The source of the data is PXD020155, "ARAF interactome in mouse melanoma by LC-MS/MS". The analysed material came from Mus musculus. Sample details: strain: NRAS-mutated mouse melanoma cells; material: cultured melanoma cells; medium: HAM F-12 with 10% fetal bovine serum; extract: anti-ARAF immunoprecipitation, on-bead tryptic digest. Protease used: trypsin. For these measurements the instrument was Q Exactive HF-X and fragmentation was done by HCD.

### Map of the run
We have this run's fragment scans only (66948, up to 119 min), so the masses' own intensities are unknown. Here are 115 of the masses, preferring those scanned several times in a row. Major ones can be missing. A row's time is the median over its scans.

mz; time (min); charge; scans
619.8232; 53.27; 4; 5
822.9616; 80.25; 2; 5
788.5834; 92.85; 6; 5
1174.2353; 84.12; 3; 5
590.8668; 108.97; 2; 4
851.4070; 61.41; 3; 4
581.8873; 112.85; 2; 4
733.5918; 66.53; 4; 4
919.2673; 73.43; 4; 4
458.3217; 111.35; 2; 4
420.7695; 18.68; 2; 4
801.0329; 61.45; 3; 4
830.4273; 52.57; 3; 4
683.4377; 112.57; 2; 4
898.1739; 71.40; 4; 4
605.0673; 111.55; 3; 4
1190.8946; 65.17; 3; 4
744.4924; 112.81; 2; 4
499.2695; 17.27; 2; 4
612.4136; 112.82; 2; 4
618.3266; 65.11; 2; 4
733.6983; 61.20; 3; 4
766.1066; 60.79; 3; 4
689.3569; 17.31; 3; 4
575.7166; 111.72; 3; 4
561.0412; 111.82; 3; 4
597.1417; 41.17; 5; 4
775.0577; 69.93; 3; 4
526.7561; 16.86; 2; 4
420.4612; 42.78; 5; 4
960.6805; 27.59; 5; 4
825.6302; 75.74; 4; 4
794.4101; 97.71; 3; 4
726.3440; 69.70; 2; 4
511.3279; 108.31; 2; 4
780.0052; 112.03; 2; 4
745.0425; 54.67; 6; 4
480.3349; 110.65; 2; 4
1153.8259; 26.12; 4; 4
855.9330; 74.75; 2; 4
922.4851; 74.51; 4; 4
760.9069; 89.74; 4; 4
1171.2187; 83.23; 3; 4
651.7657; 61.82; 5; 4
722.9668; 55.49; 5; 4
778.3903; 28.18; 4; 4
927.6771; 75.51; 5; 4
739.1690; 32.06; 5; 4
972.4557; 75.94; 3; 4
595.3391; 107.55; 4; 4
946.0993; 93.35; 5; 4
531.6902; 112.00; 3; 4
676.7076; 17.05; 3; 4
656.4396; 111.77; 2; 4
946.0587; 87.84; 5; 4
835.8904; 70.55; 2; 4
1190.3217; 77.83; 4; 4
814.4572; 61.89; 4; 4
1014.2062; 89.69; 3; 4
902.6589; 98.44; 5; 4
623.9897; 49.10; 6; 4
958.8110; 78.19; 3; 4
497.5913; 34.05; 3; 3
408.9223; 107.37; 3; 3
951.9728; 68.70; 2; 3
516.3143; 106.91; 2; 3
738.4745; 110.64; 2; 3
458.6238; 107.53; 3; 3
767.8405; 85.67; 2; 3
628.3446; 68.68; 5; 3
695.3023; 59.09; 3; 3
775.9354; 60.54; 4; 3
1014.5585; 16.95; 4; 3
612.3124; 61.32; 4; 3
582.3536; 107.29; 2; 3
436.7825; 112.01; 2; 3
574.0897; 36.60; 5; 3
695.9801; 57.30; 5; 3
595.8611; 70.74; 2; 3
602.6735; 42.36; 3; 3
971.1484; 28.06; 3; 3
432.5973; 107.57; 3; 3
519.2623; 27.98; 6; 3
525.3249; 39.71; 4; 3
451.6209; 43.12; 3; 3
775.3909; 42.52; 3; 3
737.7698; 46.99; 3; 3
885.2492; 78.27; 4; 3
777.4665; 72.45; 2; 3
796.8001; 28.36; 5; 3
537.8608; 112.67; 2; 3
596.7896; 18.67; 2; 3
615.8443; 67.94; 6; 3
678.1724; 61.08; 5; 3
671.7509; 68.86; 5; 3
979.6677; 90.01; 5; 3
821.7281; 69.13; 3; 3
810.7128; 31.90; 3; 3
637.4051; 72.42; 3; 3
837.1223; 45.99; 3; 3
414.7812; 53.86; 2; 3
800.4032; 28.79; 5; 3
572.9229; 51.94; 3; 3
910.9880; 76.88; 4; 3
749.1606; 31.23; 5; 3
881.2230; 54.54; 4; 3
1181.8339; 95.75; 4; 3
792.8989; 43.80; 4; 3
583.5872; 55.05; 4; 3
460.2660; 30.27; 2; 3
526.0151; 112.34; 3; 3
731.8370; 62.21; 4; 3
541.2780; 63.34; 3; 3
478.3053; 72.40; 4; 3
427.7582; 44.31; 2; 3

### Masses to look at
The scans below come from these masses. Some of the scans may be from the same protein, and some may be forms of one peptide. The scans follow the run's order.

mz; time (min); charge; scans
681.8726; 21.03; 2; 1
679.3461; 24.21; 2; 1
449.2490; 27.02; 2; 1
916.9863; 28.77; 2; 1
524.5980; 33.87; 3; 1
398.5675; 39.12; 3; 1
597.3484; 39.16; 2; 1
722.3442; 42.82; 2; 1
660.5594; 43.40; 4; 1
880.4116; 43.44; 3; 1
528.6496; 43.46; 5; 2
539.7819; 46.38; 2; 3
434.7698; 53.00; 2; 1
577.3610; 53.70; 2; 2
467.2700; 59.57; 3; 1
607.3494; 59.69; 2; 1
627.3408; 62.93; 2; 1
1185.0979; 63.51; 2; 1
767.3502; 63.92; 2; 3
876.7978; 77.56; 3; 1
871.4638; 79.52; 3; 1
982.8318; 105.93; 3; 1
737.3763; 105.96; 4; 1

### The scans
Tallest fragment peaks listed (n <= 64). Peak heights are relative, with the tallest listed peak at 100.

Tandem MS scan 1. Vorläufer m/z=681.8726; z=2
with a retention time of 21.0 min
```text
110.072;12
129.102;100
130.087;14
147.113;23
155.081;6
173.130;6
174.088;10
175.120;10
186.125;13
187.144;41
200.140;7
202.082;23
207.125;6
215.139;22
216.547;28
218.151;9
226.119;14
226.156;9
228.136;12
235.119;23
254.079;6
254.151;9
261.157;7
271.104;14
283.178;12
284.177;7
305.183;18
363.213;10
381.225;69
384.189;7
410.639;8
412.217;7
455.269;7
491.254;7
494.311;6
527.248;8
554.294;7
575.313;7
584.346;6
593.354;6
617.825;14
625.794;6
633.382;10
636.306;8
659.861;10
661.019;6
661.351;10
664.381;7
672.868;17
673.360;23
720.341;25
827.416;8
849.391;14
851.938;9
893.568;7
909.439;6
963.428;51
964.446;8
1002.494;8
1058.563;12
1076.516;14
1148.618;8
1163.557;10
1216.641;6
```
Plausible peptides:
1. TILMRKEGESAK, high, 90%
Source protein: HECT domain E3 ubiquitin protein ligase 4 (Hectd4, E9Q2E4)
Assigned peaks: 129.102 -> y1-H2O, 130.087 -> y1-NH3, 147.113 -> y1, 187.144 -> a2, 200.140 -> y2-H2O, 215.139 -> b2, 218.151 -> y2, 305.183 -> y3, 491.254 -> y5, 672.868 -> precursor-H2O 2+, 673.360 -> precursor-NH3 2+, 1058.563 -> b9, 1148.618 -> y10, 1216.641 -> b11
Likely interfering peptide: NSSINEGSTYHR (2+, m/z 682.81): 175.120 -> y1, 202.082 -> b2, 720.341 -> y6, 849.391 -> y7, 963.428 -> y8, 1076.516 -> y9, 1163.557 -> y10

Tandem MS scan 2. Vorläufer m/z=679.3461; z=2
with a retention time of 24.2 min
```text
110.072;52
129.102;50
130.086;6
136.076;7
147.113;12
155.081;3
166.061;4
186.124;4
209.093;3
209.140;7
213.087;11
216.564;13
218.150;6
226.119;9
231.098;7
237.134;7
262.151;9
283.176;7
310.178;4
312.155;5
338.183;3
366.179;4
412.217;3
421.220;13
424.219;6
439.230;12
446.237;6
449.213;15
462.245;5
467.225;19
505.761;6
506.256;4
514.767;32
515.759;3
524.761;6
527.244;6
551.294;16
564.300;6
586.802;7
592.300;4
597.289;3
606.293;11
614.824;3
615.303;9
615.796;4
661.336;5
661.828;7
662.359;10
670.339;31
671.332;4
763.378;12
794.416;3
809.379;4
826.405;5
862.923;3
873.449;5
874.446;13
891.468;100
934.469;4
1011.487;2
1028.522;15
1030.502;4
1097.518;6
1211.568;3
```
Plausible peptides:
1. ETVHPVRDNYK, very high, 99%
Source protein: HECT domain E3 ubiquitin protein ligase 4 (Hectd4, E9Q2E4)
Assigned peaks: 110.072 -> imm. H, 129.102 -> y1-H2O, 130.086 -> y1-NH3, 136.076 -> imm. Y, 147.113 -> y1, 209.140 -> internal VH-CO, 213.087 -> b2-H2O, 231.098 -> b2, 237.134 -> internal VH, 310.178 -> y2, 312.155 -> b3-H2O, 338.183 -> internal TVH, 424.219 -> y3, 439.230 -> a4, 446.237 -> y7 2+, 449.213 -> b4-H2O, 467.225 -> b4, 505.761 -> y8-H2O 2+, 506.256 -> y8-NH3 2+, 514.767 -> y8 2+, 515.759 -> b9-H2O 2+, 524.761 -> b9 2+, 564.300 -> y9 2+, 597.289 -> b10-H2O 2+, 606.293 -> b10 2+, 614.824 -> y10 2+, 670.339 -> precursor-H2O 2+, 794.416 -> y6, 873.449 -> y7-H2O, 874.446 -> y7-NH3, 891.468 -> y7, 934.469 -> b8, 1028.522 -> y8, 1030.502 -> b9-H2O, 1211.568 -> b10

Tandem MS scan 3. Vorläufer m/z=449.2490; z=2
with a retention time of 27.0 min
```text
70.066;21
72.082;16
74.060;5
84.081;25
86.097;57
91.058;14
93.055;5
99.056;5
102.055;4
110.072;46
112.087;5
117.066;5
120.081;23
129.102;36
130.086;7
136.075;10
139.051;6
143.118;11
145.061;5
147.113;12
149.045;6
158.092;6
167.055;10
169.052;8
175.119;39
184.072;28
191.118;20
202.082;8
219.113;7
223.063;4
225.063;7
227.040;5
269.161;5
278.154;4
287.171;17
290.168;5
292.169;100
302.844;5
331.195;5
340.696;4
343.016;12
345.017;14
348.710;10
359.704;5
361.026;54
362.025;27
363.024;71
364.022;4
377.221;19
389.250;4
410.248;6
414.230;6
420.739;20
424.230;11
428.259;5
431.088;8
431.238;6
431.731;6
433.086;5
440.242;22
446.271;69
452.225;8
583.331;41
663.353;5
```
Plausible peptides:
1. GSGLHGTLR, very high, 99%
Source protein: HECT domain E3 ubiquitin protein ligase 4 (Hectd4, E9Q2E4)
Assigned peaks: 74.060 -> imm. T, 86.097 -> imm. L/I, 110.072 -> imm. H, 112.087 -> imm. R-NH3, 117.066 -> a2, 145.061 -> b2, 158.092 -> y1-NH3, 175.119 -> y1, 184.072 -> b3-H2O, 202.082 -> b3, 292.169 -> y5 2+, 348.710 -> y6 2+, 377.221 -> y7 2+, 389.250 -> y3, 420.739 -> y8 2+, 424.230 -> a5, 428.259 -> y4-H2O, 440.242 -> precursor-H2O 2+, 446.271 -> y4, 452.225 -> b5, 583.331 -> y5

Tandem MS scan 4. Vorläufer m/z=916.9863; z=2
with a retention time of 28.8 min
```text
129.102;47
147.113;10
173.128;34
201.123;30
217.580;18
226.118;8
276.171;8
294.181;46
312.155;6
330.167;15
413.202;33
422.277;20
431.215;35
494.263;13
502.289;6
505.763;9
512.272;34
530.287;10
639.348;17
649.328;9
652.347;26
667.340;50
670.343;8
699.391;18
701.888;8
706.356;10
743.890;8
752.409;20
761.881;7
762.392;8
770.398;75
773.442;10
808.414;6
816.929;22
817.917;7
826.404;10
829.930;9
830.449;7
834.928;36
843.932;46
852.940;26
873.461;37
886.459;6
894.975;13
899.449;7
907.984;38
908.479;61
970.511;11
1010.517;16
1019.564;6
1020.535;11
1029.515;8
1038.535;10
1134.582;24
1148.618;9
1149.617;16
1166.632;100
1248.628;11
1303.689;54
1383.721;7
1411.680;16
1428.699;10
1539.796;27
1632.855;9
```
Against scan 2, this peptide measures about 475.28 Da heavier. Recurring here: scan 2's y1. Moved by the same mass, divided by the ion's charge: that scan's b10 2+ to 843.932 (b14 2+ here), y8 2+ to 752.409 (y12 2+ here).
Plausible peptides:
1. TVETVHPVRDNYKFK, very high, 99%
Source protein: HECT domain E3 ubiquitin protein ligase 4 (Hectd4, E9Q2E4)
Assigned peaks: 129.102 -> y1-H2O, 147.113 -> y1, 173.128 -> a2, 201.123 -> b2, 276.171 -> y2-H2O, 294.181 -> y2, 312.155 -> b3-H2O, 330.167 -> b3, 413.202 -> b4-H2O, 422.277 -> y3, 431.215 -> b4, 502.289 -> a5, 512.272 -> b5-H2O, 530.287 -> b5, 639.348 -> a6, 649.328 -> b6-H2O, 652.347 -> y10 2+, 667.340 -> b6, 699.391 -> y5, 701.888 -> y11 2+, 706.356 -> b12 2+, 743.890 -> y12-NH3 2+, 752.409 -> y12 2+, 761.881 -> b13-NH3 2+, 770.398 -> b13 2+, 808.414 -> y13-NH3 2+, 816.929 -> y13 2+, 834.928 -> b14-H2O 2+, 843.932 -> b14 2+, 907.984 -> precursor-H2O 2+, 908.479 -> precursor-NH3 2+, 970.511 -> y7, 1019.564 -> b9, 1134.582 -> b10, 1148.618 -> y9-H2O, 1149.617 -> y9-NH3, 1166.632 -> y9, 1248.628 -> b11, 1303.689 -> y10, 1411.680 -> b12, 1539.796 -> b13, 1632.855 -> y13

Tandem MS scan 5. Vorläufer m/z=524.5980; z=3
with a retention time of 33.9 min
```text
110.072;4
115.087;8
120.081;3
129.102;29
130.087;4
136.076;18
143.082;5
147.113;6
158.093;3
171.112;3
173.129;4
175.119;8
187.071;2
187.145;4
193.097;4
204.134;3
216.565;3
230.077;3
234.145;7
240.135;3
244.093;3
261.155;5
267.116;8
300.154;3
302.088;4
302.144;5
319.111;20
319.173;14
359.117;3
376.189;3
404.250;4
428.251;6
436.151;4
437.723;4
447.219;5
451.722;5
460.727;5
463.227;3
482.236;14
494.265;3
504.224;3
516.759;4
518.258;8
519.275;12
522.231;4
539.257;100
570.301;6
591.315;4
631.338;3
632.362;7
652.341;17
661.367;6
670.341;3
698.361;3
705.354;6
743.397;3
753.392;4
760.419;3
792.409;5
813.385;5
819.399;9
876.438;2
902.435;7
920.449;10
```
Plausible peptides:
1. KVAEYGGNTLGYGSR, very high, 99%
Source protein: HECT domain E3 ubiquitin protein ligase 4 (Hectd4, E9Q2E4)
Assigned peaks: 136.076 -> imm. Y, 158.093 -> y1-NH3, 171.112 -> internal VA, 175.119 -> y1, 300.154 -> internal VAE, 302.144 -> y3-NH3, 319.173 -> y3, 428.251 -> b4, 451.722 -> b9-H2O 2+, 460.727 -> b9 2+, 482.236 -> y4, 522.231 -> y5-NH3, 539.257 -> y5, 591.315 -> b5, 652.341 -> y6, 705.354 -> b7, 753.392 -> y7, 819.399 -> b8, 902.435 -> b9-H2O, 920.449 -> b9

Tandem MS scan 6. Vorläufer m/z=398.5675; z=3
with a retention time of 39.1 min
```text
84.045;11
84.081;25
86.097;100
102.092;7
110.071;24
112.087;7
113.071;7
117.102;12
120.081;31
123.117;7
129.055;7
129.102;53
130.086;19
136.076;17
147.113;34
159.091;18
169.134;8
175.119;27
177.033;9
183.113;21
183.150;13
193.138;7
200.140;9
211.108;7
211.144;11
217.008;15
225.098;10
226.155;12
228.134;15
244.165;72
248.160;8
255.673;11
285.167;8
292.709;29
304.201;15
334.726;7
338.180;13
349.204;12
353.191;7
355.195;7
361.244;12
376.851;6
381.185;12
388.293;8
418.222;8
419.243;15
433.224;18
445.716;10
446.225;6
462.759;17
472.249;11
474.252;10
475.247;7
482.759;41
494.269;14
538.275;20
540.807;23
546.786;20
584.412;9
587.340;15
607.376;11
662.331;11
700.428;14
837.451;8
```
Plausible peptides:
1. LGVSHIITEPK, very high, 99%
Source protein: HECT domain E3 ubiquitin protein ligase 4 (Hectd4, E9Q2E4)
Assigned peaks: 84.045 -> imm. E-H2O, 84.081 -> imm. K-NH3, 86.097 -> imm. L/I, 110.071 -> imm. H, 129.102 -> y1-H2O, 130.086 -> y1-NH3, 147.113 -> y1, 226.155 -> y2-H2O, 244.165 -> y2, 285.167 -> y5-H2O 2+, 338.180 -> internal SHI, 355.195 -> y3-H2O, 381.185 -> internal GVSH, 419.243 -> y7 2+, 462.759 -> y8 2+, 474.252 -> y4, 494.269 -> b5, 540.807 -> y10 2+, 587.340 -> y5, 700.428 -> y6

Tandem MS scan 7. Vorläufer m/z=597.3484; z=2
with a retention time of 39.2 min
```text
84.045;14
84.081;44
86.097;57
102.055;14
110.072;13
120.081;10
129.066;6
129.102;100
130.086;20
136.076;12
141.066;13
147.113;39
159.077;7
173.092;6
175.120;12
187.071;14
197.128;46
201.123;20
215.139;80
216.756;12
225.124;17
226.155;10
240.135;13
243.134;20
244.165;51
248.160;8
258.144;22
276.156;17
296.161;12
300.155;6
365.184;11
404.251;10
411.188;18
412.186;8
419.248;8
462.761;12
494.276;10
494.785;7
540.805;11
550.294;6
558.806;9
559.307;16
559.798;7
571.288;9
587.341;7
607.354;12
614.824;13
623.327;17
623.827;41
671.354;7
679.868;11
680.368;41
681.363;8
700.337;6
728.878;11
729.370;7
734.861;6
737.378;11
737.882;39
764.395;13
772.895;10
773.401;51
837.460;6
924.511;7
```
The same neutral mass as scan 6, in a different charge state and at about the same time. Shared peaks include scan 6's b5, y1, y2, y5, y7 2+, y8 2+ and y10 2+.
Plausible peptides:
1. LGVSHIITEPK, very high, 99%
Source protein: HECT domain E3 ubiquitin protein ligase 4 (Hectd4, E9Q2E4)
Assigned peaks: 84.045 -> imm. E-H2O, 84.081 -> imm. K-NH3, 86.097 -> imm. L/I, 102.055 -> imm. E, 110.072 -> imm. H, 129.102 -> y1-H2O, 130.086 -> y1-NH3, 147.113 -> y1, 226.155 -> y2-H2O, 244.165 -> y2, 419.248 -> y7 2+, 462.761 -> y8 2+, 494.276 -> b5, 540.805 -> y10 2+, 587.341 -> y5, 607.354 -> b6, 924.511 -> y8

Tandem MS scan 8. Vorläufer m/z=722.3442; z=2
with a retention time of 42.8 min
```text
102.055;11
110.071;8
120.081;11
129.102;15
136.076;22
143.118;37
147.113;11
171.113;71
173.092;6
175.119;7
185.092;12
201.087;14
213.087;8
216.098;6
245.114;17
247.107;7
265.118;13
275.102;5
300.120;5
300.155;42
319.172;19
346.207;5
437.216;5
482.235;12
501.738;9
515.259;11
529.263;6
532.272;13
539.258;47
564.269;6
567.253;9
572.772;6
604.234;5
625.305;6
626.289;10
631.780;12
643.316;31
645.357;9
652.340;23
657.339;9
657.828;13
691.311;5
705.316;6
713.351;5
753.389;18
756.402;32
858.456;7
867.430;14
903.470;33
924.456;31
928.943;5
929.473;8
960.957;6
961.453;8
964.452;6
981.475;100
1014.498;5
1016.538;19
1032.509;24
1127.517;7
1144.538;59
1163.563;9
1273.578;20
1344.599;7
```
Relative to scan 5, the neutral mass is about 128.10 Da lighter. Shared peaks include that scan's y1, y3, y4, y5, y6 and y7. Shifted by that mass: scan 5's b4 to 300.155 (b3 here), b8 to 691.311 (b7 here).
Plausible peptides:
1. VAEYGGNTLGYGSR, very high, 99%
Source protein: HECT domain E3 ubiquitin protein ligase 4 (Hectd4, E9Q2E4)
Assigned peaks: 102.055 -> imm. E, 136.076 -> imm. Y, 143.118 -> a2, 171.113 -> b2, 173.092 -> internal AE-CO, 175.119 -> y1, 201.087 -> internal AE, 216.098 -> internal NT, 300.155 -> b3, 319.172 -> y3, 482.235 -> y4, 539.258 -> y5, 572.772 -> y11 2+, 652.340 -> y6, 691.311 -> b7, 753.389 -> y7, 867.430 -> y8, 924.456 -> y9, 964.452 -> y10-NH3, 981.475 -> y10, 1127.517 -> y11-NH3, 1144.538 -> y11, 1273.578 -> y12

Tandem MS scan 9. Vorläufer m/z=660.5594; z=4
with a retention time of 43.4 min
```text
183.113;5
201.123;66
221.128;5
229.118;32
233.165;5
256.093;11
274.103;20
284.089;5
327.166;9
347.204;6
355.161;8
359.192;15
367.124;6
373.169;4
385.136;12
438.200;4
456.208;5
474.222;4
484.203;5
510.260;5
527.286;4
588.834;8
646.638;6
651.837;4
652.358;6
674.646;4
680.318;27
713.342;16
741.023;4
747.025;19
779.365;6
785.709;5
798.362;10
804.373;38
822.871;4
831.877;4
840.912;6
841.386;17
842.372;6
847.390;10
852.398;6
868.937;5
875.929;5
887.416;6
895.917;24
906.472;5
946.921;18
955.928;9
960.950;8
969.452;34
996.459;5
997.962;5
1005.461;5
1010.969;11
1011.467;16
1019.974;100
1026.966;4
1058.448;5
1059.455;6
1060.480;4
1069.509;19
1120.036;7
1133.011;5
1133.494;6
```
Plausible peptides:
1. VEGDTVTFSFEMRSGREHNTPDK, high, 90%
Source protein: HECT domain E3 ubiquitin protein ligase 4 (Hectd4, E9Q2E4)
Assigned peaks: 201.123 -> a2, 229.118 -> b2, 256.093 -> internal GDT-H2O, 274.103 -> internal GDT, 359.192 -> y3, 373.169 -> internal GDTV, 484.203 -> b5-H2O, 646.638 -> y16 3+, 680.318 -> y17 3+, 713.342 -> y18 3+, 747.025 -> y19 3+, 804.373 -> y21 3+, 847.390 -> y22 3+, 852.398 -> y14 2+, 895.917 -> y15 2+, 969.452 -> y16 2+, 1010.969 -> y17-H2O 2+, 1011.467 -> y17-NH3 2+, 1019.974 -> y17 2+, 1069.509 -> y18 2+, 1120.036 -> y19 2+

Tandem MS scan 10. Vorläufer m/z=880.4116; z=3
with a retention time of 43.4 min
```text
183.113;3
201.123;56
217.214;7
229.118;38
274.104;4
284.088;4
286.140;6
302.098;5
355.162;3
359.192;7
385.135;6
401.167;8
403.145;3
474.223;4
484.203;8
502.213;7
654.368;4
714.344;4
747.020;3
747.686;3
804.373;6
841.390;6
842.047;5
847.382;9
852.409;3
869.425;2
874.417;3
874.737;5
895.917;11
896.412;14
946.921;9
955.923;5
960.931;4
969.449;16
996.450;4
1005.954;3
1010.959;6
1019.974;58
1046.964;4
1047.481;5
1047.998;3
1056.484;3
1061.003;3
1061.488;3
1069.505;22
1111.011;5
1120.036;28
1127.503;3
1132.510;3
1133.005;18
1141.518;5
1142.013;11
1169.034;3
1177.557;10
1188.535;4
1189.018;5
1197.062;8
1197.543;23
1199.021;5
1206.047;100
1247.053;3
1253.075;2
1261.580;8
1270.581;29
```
The same neutral mass as scan 9, in a different charge state and at about the same time. Shared peaks include scan 9's y14 2+, y15 2+, y16 2+, y17 2+, y18 2+, y19 2+, y21 3+ and y22 3+.
Plausible peptides:
1. VEGDTVTFSFEMRSGREHNTPDK, very high, 99%
Source protein: HECT domain E3 ubiquitin protein ligase 4 (Hectd4, E9Q2E4)
Assigned peaks: 201.123 -> a2, 229.118 -> b2, 274.104 -> internal GDT, 284.088 -> internal EGD-H2O, 286.140 -> b3, 302.098 -> internal EGD, 359.192 -> y3, 401.167 -> b4, 403.145 -> internal EGDT, 484.203 -> b5-H2O, 502.213 -> b5, 714.344 -> y12 2+, 804.373 -> y21 3+, 847.382 -> y22 3+, 852.409 -> y14 2+, 874.417 -> precursor-H2O 3+, 874.737 -> precursor-NH3 3+, 895.917 -> y15 2+, 896.412 -> y15 2+ 13C, 960.931 -> y16-NH3 2+, 969.449 -> y16 2+, 1010.959 -> y17-H2O 2+, 1019.974 -> y17 2+, 1061.003 -> y18-NH3 2+, 1069.505 -> y18 2+, 1111.011 -> y19-H2O 2+, 1120.036 -> y19 2+, 1132.510 -> b20-NH3 2+, 1169.034 -> y20-NH3 2+, 1177.557 -> y20 2+, 1197.062 -> y21-H2O 2+, 1197.543 -> y21-NH3 2+, 1206.047 -> y21 2+, 1247.053 -> b22 2+, 1261.580 -> y22-H2O 2+, 1270.581 -> y22 2+

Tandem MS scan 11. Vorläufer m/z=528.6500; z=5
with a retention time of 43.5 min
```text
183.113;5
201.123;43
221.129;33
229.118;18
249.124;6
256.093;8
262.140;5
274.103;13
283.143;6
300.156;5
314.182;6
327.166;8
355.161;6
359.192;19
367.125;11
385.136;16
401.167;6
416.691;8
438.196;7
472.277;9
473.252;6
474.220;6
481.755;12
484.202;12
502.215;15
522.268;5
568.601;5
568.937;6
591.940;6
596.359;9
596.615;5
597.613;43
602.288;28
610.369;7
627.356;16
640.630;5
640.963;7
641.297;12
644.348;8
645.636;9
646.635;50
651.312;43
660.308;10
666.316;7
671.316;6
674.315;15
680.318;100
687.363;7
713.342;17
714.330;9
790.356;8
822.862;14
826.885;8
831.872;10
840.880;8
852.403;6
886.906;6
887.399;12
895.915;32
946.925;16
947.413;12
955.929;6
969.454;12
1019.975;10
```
The same neutral mass as scan 10, in a different charge state and at about the same time. Recurring here: that scan's b2, b4, b5, y3, y14 2+, y15 2+, y16 2+ and y17 2+.
Plausible peptides:
1. VEGDTVTFSFEMRSGREHNTPDK, high, 90%
Source protein: HECT domain E3 ubiquitin protein ligase 4 (Hectd4, E9Q2E4)
Assigned peaks: 201.123 -> a2, 221.129 -> internal TF-CO, 229.118 -> b2, 249.124 -> internal TF, 256.093 -> internal GDT-H2O, 262.140 -> y2, 274.103 -> internal GDT, 359.192 -> y3, 401.167 -> b4, 474.220 -> a5, 484.202 -> b5-H2O, 502.215 -> b5, 568.601 -> y14 3+, 568.937 -> y14 3+ 13C, 597.613 -> y15 3+, 646.635 -> y16 3+, 680.318 -> y17 3+, 713.342 -> y18 3+, 852.403 -> y14 2+, 886.906 -> y15-H2O 2+, 887.399 -> y15-NH3 2+, 895.915 -> y15 2+, 969.454 -> y16 2+, 1019.975 -> y17 2+

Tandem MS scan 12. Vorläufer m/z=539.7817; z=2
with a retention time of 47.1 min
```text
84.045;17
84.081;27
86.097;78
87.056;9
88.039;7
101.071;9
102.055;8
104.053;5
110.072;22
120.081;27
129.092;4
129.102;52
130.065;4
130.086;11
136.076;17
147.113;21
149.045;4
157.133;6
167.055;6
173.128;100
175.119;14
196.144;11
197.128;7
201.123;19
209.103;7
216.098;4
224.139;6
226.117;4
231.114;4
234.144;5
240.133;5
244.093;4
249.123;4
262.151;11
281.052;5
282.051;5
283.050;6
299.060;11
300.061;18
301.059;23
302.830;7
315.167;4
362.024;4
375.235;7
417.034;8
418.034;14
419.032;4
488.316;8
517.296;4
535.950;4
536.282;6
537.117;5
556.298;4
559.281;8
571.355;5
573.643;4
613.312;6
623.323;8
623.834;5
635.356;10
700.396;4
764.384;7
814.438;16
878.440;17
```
Plausible peptides:
1. SINEM(+15.99)LLSR, very high, 99%
Source protein: HECT domain E3 ubiquitin protein ligase 4 (Hectd4, E9Q2E4)
Assigned peaks: 84.045 -> imm. E-H2O, 86.097 -> imm. L/I, 87.056 -> imm. N, 102.055 -> imm. E, 104.053 -> imm. M, 173.128 -> a2, 175.119 -> y1, 201.123 -> b2, 262.151 -> y2, 315.167 -> b3, 375.235 -> y3, 488.316 -> y4, 571.355 -> y5-CH4SO, 635.356 -> y5, 700.396 -> y6-CH4SO, 814.438 -> y7-CH4SO, 878.440 -> y7

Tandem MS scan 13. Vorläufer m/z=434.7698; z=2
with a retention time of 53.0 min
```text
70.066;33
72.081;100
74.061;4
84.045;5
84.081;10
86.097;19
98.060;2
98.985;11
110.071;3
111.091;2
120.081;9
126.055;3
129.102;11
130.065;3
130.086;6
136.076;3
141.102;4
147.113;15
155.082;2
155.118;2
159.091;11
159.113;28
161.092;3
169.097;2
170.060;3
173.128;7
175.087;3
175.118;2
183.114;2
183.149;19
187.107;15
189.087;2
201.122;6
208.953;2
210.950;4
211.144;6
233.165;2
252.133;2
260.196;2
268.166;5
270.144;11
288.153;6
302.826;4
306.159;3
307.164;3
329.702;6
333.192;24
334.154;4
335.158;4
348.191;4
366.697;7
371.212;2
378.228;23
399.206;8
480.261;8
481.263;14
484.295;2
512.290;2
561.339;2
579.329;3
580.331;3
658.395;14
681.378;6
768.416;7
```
Plausible peptides:
1. LPPGIMIK, very high, 99%
Source protein: HECT domain E3 ubiquitin protein ligase 4 (Hectd4, E9Q2E4)
Assigned peaks: 70.066 -> imm. P, 84.081 -> imm. K-NH3, 86.097 -> imm. L/I, 129.102 -> y1-H2O, 130.086 -> y1-NH3, 147.113 -> y1, 183.149 -> a2, 211.144 -> b2, 252.133 -> internal PPG, 260.196 -> y2, 268.166 -> internal PGI, 329.702 -> y6 2+, 378.228 -> y7 2+, 399.206 -> internal PGIM, 512.290 -> internal PGIMI, 561.339 -> y5, 658.395 -> y6

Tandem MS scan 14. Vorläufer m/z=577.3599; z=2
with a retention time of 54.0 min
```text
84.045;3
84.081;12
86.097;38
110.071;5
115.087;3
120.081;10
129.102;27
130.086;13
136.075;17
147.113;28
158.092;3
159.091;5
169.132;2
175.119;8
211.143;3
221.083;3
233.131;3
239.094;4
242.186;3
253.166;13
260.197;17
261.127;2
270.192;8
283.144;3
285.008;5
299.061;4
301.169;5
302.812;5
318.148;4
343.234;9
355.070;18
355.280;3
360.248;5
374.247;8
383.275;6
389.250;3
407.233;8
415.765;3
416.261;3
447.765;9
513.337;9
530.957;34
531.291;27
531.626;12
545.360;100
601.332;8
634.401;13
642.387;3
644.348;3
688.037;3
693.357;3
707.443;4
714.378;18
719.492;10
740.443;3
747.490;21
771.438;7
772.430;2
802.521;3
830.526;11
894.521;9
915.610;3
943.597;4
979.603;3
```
Plausible peptides:
1. IRLPPGIM(+15.99)IK, very high, 99%
Source protein: HECT domain E3 ubiquitin protein ligase 4 (Hectd4, E9Q2E4)
Assigned peaks: 84.081 -> imm. K-NH3, 86.097 -> imm. L/I, 129.102 -> y1-H2O, 130.086 -> y1-NH3, 147.113 -> y1, 242.186 -> y2-H2O, 253.166 -> b2-NH3, 260.197 -> y2, 270.192 -> b2, 318.148 -> internal GIM(+15.99), 343.234 -> y3-CH4SO, 355.280 -> a3, 374.247 -> b7 2+, 383.275 -> b3, 407.233 -> y3, 447.765 -> b8 2+, 513.337 -> y5-CH4SO, 545.360 -> precursor-CH4SO 2+, 634.401 -> b6, 707.443 -> y7-CH4SO, 719.492 -> a7, 747.490 -> b7, 771.438 -> y7, 830.526 -> b8-CH4SO, 894.521 -> b8

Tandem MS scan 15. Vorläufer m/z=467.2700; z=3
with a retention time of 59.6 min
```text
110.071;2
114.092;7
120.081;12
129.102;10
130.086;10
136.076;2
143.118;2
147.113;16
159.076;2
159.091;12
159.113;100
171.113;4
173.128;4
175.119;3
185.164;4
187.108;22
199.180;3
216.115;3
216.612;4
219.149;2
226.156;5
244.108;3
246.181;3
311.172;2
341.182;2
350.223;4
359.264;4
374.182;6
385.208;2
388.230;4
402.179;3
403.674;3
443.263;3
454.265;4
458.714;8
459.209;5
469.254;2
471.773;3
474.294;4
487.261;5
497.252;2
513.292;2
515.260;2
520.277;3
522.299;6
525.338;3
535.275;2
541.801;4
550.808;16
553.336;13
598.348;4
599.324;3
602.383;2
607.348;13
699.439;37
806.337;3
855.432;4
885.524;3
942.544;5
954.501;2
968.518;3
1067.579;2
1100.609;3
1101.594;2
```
Plausible peptides:
1. SVLGTGWPKDLVK, very high, 99%
Source protein: HECT domain E3 ubiquitin protein ligase 4 (Hectd4, E9Q2E4)
Assigned peaks: 129.102 -> y1-H2O, 130.086 -> y1-NH3, 143.118 -> internal LG-CO, 147.113 -> y1, 159.076 -> internal GT, 159.091 -> imm. W, 159.113 -> a2, 171.113 -> internal LG, 187.108 -> b2, 216.115 -> internal GW-CO, 226.156 -> internal PK, 244.108 -> internal GW, 246.181 -> y2, 341.182 -> internal PKD, 350.223 -> y6 2+, 359.264 -> y3, 402.179 -> internal GTGW, 443.263 -> y7 2+, 454.265 -> internal PKDL, 469.254 -> internal GWPK, 471.773 -> y8 2+, 474.294 -> y4, 513.292 -> y9-H2O 2+, 522.299 -> y9 2+, 541.801 -> y10-H2O 2+, 550.808 -> y10 2+, 553.336 -> internal PKDLV, 598.348 -> y11-H2O 2+, 602.383 -> y5, 607.348 -> y11 2+, 699.439 -> y6, 885.524 -> y7, 942.544 -> y8, 1100.609 -> y10

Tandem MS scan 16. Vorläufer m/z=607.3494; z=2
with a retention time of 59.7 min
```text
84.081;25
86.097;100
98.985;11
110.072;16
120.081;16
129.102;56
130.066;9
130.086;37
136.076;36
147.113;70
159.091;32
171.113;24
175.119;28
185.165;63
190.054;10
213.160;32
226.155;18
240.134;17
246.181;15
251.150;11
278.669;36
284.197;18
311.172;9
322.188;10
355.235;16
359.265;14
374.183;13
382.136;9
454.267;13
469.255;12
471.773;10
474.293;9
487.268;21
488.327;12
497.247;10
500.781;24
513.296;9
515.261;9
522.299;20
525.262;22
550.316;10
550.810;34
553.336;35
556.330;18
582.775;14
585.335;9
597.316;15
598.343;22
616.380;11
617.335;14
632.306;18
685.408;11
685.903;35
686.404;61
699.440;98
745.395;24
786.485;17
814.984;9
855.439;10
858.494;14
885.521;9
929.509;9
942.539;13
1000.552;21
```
Against scan 15, this peptide measures about 186.10 Da lighter. Recurring here: that scan's y3, y4, y6, y7, y8, y8 2+, y9 2+ and y10 2+.
Plausible peptides:
1. LGTGWPKDLVK, very high, 99%
Source protein: HECT domain E3 ubiquitin protein ligase 4 (Hectd4, E9Q2E4)
Assigned peaks: 84.081 -> imm. K-NH3, 86.097 -> imm. L/I, 129.102 -> y1-H2O, 130.086 -> y1-NH3, 147.113 -> y1, 159.091 -> imm. W, 171.113 -> b2, 246.181 -> y2, 311.172 -> b4-H2O, 359.265 -> y3, 454.267 -> internal PKDL, 469.255 -> internal GWPK, 471.773 -> y8 2+, 474.293 -> y4, 487.268 -> a5, 497.247 -> b5-H2O, 513.296 -> y9-H2O 2+, 515.261 -> b5, 522.299 -> y9 2+, 550.810 -> y10 2+, 553.336 -> internal PKDLV, 598.343 -> precursor-H2O 2+, 699.440 -> y6, 855.439 -> b8, 885.521 -> y7, 942.539 -> y8

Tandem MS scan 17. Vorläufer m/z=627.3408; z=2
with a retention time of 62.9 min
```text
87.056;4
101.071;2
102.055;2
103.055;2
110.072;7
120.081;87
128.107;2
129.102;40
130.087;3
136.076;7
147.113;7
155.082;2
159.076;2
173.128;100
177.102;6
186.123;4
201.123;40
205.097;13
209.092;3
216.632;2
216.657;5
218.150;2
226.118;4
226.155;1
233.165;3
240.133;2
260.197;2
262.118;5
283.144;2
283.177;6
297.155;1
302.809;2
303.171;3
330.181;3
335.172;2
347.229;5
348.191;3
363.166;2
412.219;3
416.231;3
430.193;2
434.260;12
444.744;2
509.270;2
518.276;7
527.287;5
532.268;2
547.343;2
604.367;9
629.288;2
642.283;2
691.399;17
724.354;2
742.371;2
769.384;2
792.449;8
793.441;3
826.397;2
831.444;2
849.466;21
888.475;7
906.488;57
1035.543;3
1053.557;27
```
Plausible peptides:
1. SLFGGTSGLSSLK, very high, 99%
Source protein: HECT domain E3 ubiquitin protein ligase 4 (Hectd4, E9Q2E4)
Assigned peaks: 120.081 -> imm. F, 129.102 -> y1-H2O, 130.087 -> y1-NH3, 147.113 -> y1, 159.076 -> internal GT, 173.128 -> a2, 177.102 -> internal FG-CO, 201.123 -> b2, 205.097 -> internal FG, 260.197 -> y2, 262.118 -> internal FGG, 330.181 -> b3-H2O, 347.229 -> y3, 348.191 -> b3, 363.166 -> internal FGGT, 416.231 -> y9-H2O 2+, 434.260 -> y4, 444.744 -> y10-H2O 2+, 518.276 -> y11-H2O 2+, 527.287 -> y11 2+, 547.343 -> y5, 604.367 -> y6, 691.399 -> y7, 792.449 -> y8, 849.466 -> y9, 888.475 -> y10-H2O, 906.488 -> y10, 1035.543 -> y11-H2O, 1053.557 -> y11

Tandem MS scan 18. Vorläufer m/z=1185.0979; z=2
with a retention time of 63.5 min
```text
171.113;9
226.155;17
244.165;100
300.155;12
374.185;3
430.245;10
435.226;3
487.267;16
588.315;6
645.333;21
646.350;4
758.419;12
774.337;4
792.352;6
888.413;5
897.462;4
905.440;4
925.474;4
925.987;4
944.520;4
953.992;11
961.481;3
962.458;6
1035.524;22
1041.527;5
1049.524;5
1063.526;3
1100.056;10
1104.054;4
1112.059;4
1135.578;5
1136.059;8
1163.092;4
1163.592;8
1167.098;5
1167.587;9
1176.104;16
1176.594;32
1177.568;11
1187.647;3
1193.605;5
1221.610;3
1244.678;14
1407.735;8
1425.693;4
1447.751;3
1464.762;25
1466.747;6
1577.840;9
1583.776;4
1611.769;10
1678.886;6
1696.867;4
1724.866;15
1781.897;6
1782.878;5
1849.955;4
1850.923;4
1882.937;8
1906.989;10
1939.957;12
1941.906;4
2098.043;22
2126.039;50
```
Against scan 8, the neutral mass is about 925.51 Da heavier. Shared peaks include that scan's b2 and b3. Shifted by that mass: scan 8's y3 to 1244.678 (y12 here), y4 to 1407.735 (y13 here), y5 to 1464.762 (y14 here), y6 to 1577.840 (y15 here), y7 to 1678.886 (y16 here).
Plausible peptides:
1. VAEYGGNTLGYGSRSVLGTGWPK, very high, 99%
Source protein: HECT domain E3 ubiquitin protein ligase 4 (Hectd4, E9Q2E4)
Assigned peaks: 171.113 -> b2, 226.155 -> y2-H2O, 244.165 -> y2, 300.155 -> b3, 430.245 -> y3, 435.226 -> internal TLGY, 487.267 -> y4, 588.315 -> y5, 645.333 -> y6, 758.419 -> y7, 774.337 -> b8-H2O, 792.352 -> b8, 888.413 -> b9-NH3, 905.440 -> b9, 925.474 -> y18 2+, 944.520 -> y9, 953.992 -> y19 2+, 961.481 -> b20-H2O 2+, 962.458 -> b10, 1035.524 -> y20 2+, 1063.526 -> b21 2+, 1100.056 -> y21 2+, 1112.059 -> b22 2+, 1135.578 -> y22 2+, 1176.104 -> precursor-H2O 2+, 1176.594 -> precursor-NH3 2+, 1187.647 -> y11, 1244.678 -> y12, 1407.735 -> y13, 1425.693 -> b14, 1447.751 -> y14-NH3, 1464.762 -> y14, 1577.840 -> y15, 1583.776 -> a16, 1611.769 -> b16, 1678.886 -> y16, 1696.867 -> a17, 1724.866 -> b17, 1781.897 -> b18, 1849.955 -> y18, 1882.937 -> b19, 1906.989 -> y19, 1939.957 -> b20, 2098.043 -> a21, 2126.039 -> b21

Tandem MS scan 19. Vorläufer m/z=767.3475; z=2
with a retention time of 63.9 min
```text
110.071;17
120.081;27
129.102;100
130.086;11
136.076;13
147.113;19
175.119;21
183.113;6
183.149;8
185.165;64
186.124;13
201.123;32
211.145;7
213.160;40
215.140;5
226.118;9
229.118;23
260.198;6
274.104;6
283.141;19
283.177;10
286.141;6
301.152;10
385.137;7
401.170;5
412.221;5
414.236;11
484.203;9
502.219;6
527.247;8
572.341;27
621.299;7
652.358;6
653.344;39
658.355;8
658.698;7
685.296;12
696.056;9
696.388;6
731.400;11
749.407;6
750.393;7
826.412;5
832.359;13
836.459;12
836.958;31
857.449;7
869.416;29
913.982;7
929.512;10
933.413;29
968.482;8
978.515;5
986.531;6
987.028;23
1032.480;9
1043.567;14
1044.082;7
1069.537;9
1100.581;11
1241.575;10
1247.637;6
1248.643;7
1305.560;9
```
Relative to scan 10, this peptide measures about 1105.53 Da lighter. Recurring here: scan 10's b2, b3, b4 and b5.
Plausible peptides:
1. VEGDTVTFSFEM(+15.99)R, very high, 99%
Source protein: HECT domain E3 ubiquitin protein ligase 4 (Hectd4, E9Q2E4)
Assigned peaks: 120.081 -> imm. F, 175.119 -> y1, 201.123 -> a2, 229.118 -> b2, 274.104 -> internal GDT, 286.141 -> b3, 401.170 -> b4, 484.203 -> b5-H2O, 502.219 -> b5, 621.299 -> y5-CH4SO, 685.296 -> y5, 832.359 -> y6, 869.416 -> y7-CH4SO, 933.413 -> y7, 968.482 -> y8-CH4SO, 1032.480 -> y8, 1069.537 -> y9-CH4SO, 1241.575 -> y11-CH4SO, 1305.560 -> y11

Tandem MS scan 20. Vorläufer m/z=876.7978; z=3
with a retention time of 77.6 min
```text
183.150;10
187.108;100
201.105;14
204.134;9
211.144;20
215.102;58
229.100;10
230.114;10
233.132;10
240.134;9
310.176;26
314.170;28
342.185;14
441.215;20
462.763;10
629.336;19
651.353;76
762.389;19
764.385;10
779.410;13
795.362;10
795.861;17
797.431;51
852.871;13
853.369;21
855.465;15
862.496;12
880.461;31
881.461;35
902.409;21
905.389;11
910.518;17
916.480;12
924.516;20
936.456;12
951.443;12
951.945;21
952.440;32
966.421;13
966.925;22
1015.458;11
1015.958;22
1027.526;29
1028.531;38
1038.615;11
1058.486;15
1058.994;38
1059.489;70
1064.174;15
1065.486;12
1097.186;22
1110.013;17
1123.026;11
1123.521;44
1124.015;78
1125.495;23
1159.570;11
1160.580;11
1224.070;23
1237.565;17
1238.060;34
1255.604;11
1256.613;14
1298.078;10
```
Plausible peptides:
1. M(+15.99)LEEKEEPGFLTGLKIPAPWAAGK, high, 90%
Source protein: HECT domain E3 ubiquitin protein ligase 4 (Hectd4, E9Q2E4)
Assigned peaks: 187.108 -> y2-NH3, 204.134 -> y2, 233.132 -> a2, 342.185 -> y7-NH3 2+, 629.336 -> y6, 797.431 -> y8, 855.465 -> precursor-CH4SO 3+, 862.496 -> y17 2+, 905.389 -> b7, 910.518 -> y9, 916.480 -> b16 2+, 1038.615 -> y10

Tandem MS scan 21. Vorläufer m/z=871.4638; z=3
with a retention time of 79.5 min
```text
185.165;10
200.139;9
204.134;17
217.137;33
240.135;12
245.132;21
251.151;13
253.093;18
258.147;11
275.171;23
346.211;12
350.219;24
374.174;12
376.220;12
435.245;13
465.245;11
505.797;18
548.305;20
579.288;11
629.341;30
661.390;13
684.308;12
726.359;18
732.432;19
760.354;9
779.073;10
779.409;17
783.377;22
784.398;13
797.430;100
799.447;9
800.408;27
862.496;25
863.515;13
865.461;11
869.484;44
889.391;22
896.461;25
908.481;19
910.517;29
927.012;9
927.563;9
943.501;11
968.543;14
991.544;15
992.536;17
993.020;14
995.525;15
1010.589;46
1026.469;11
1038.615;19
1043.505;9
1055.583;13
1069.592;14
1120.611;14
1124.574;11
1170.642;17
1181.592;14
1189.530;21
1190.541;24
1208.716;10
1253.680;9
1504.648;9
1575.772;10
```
Compared with scan 20, the neutral mass is about 16.00 Da lighter. Recurring here: that scan's y2, y6, y8, y9, y10 and y17 2+. Shifted by that mass, divided by the ion's charge: that scan's b7 to 889.391, b16 2+ to 908.481.
Plausible peptides:
1. MLEEKEEPGFLTGLKIPAPWAAGK, very high, 99%
Source protein: HECT domain E3 ubiquitin protein ligase 4 (Hectd4, E9Q2E4)
Assigned peaks: 204.134 -> y2, 217.137 -> a2, 245.132 -> b2, 258.147 -> y3-NH3, 275.171 -> y3, 346.211 -> y4, 374.174 -> b3, 629.341 -> y6, 760.354 -> b6, 797.430 -> y8, 862.496 -> y17 2+, 865.461 -> precursor-H2O 3+, 889.391 -> b7, 908.481 -> b16 2+, 910.517 -> y9, 927.012 -> y18 2+, 991.544 -> y19 2+, 992.536 -> b18 2+, 1038.615 -> y10, 1055.583 -> y20 2+, 1190.541 -> b10, 1208.716 -> y12
Likely interfering peptide: NLGYRDSGYYWEVPPSEVQLLK (3+, m/z 871.77): 1010.589 -> y9, 1026.469 -> b9, 1189.530 -> b10, 1504.648 -> b12

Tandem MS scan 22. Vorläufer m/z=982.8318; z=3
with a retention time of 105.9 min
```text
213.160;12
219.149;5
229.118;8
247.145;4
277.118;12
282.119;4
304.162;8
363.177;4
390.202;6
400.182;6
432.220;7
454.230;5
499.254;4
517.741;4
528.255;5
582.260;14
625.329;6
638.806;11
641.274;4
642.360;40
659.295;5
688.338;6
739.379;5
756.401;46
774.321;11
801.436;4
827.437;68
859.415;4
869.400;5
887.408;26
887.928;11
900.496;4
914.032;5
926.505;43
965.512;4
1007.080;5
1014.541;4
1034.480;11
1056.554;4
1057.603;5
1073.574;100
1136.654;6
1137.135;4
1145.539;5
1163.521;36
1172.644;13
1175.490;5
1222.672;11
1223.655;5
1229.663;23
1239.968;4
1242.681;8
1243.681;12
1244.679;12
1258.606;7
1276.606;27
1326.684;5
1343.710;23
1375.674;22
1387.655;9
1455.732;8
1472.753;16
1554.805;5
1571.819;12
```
Plausible peptides:
1. GHSVFMDIFELVVENGVFVANPLQER, very high, 99%
Source protein: HECT domain E3 ubiquitin protein ligase 4 (Hectd4, E9Q2E4)
Assigned peaks: 213.160 -> internal LV, 219.149 -> internal VF-CO, 229.118 -> internal DI, 247.145 -> internal VF, 277.118 -> internal FE, 282.119 -> b3, 304.162 -> y2, 363.177 -> b4-H2O, 390.202 -> internal IFE, 400.182 -> internal VENG, 432.220 -> y3, 517.741 -> b9 2+, 528.255 -> b5, 582.260 -> b10 2+, 625.329 -> y5-NH3, 638.806 -> b11 2+, 642.360 -> y5, 659.295 -> b6, 688.338 -> b12 2+, 739.379 -> y6-NH3, 756.401 -> y6, 774.321 -> b7, 827.437 -> y7, 859.415 -> b15 2+, 869.400 -> b8-H2O, 887.408 -> b8, 887.928 -> b16 2+, 926.505 -> y8, 1034.480 -> b9, 1056.554 -> y9-NH3, 1073.574 -> y9, 1163.521 -> b10, 1172.644 -> y10, 1229.663 -> y11, 1258.606 -> b11-H2O, 1276.606 -> b11, 1326.684 -> y12-NH3, 1343.710 -> y12, 1375.674 -> b12, 1455.732 -> y13-NH3, 1472.753 -> y13, 1554.805 -> y14-NH3, 1571.819 -> y14

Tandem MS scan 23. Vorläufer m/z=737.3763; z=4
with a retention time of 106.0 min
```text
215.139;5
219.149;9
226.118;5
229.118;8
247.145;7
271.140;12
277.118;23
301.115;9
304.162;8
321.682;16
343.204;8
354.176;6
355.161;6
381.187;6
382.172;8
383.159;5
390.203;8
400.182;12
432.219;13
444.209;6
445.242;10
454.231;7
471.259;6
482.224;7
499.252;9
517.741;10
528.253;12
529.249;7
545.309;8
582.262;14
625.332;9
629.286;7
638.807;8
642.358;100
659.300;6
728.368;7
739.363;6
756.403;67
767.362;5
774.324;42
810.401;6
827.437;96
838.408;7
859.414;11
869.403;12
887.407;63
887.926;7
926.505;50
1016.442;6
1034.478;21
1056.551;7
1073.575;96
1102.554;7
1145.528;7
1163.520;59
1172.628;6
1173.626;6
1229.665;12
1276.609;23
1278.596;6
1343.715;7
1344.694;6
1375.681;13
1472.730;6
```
The same neutral mass as scan 22, in a different charge state and at about the same time. Shared peaks include scan 22's y6, y7, y8, y9, y10, y11, y12 and y13.
Plausible peptides:
1. GHSVFMDIFELVVENGVFVANPLQER, very high, 99%
Source protein: HECT domain E3 ubiquitin protein ligase 4 (Hectd4, E9Q2E4)
Assigned peaks: 219.149 -> internal VF-CO, 229.118 -> internal DI, 247.145 -> internal VF, 271.140 -> internal NGV, 277.118 -> internal FE, 301.115 -> internal ENG, 304.162 -> y2, 321.682 -> y5 2+, 381.187 -> b4, 390.203 -> internal IFE, 400.182 -> internal VENG, 432.219 -> y3, 444.209 -> b8 2+, 517.741 -> b9 2+, 528.253 -> b5, 545.309 -> y4, 582.262 -> b10 2+, 625.332 -> y5-NH3, 638.807 -> b11 2+, 642.358 -> y5, 659.300 -> b6, 728.368 -> y13-NH3 2+, 739.363 -> y6-NH3, 756.403 -> y6, 774.324 -> b7, 810.401 -> y7-NH3, 827.437 -> y7, 859.414 -> b15 2+, 869.403 -> b8-H2O, 887.407 -> b8, 887.926 -> b16 2+, 926.505 -> y8, 1034.478 -> b9, 1056.551 -> y9-NH3, 1073.575 -> y9, 1163.520 -> b10, 1172.628 -> y10, 1173.626 -> y10 13C, 1229.665 -> y11, 1276.609 -> b11, 1343.715 -> y12, 1375.681 -> b12, 1472.730 -> y13

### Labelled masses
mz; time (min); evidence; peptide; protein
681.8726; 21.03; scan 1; TILMRKEGESAK; Hectd4
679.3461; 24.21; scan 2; ETVHPVRDNYK; Hectd4
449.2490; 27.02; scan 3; GSGLHGTLR; Hectd4
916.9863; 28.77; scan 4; TVETVHPVRDNYKFK; Hectd4
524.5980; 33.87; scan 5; KVAEYGGNTLGYGSR; Hectd4
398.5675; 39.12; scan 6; LGVSHIITEPK; Hectd4
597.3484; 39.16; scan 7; LGVSHIITEPK; Hectd4
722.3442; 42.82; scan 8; VAEYGGNTLGYGSR; Hectd4
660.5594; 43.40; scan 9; VEGDTVTFSFEMRSGREHNTPDK; Hectd4
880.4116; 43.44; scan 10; VEGDTVTFSFEMRSGREHNTPDK; Hectd4
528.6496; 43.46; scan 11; VEGDTVTFSFEMRSGREHNTPDK; Hectd4
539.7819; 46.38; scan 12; SINEM(+15.99)LLSR; Hectd4
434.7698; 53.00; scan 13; LPPGIMIK; Hectd4
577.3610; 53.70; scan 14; IRLPPGIM(+15.99)IK; Hectd4
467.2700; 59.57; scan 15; SVLGTGWPKDLVK; Hectd4
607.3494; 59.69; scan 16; LGTGWPKDLVK; Hectd4
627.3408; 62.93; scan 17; SLFGGTSGLSSLK; Hectd4
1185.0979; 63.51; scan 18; VAEYGGNTLGYGSRSVLGTGWPK; Hectd4
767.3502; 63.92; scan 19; VEGDTVTFSFEM(+15.99)R; Hectd4
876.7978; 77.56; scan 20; M(+15.99)LEEKEEPGFLTGLKIPAPWAAGK; Hectd4
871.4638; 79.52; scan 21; MLEEKEEPGFLTGLKIPAPWAAGK; Hectd4
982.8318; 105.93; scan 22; GHSVFMDIFELVVENGVFVANPLQER; Hectd4
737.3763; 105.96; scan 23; GHSVFMDIFELVVENGVFVANPLQER; Hectd4

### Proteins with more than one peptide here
- Scans 1, 2, 3, 4, 5, 6, 7, 8, 9, 10, 11, 12, 13, 14, 15, 16, 17, 18, 19, 20, 21, 22 and 23: 18 peptides of HECT domain E3 ubiquitin protein ligase 4 (Hectd4, E9Q2E4). These scans cover residues 337-345, 437-483, 553-565, 640-650, 1045-1083, 1123-1173 and 1292-1301 of its 4418 residues.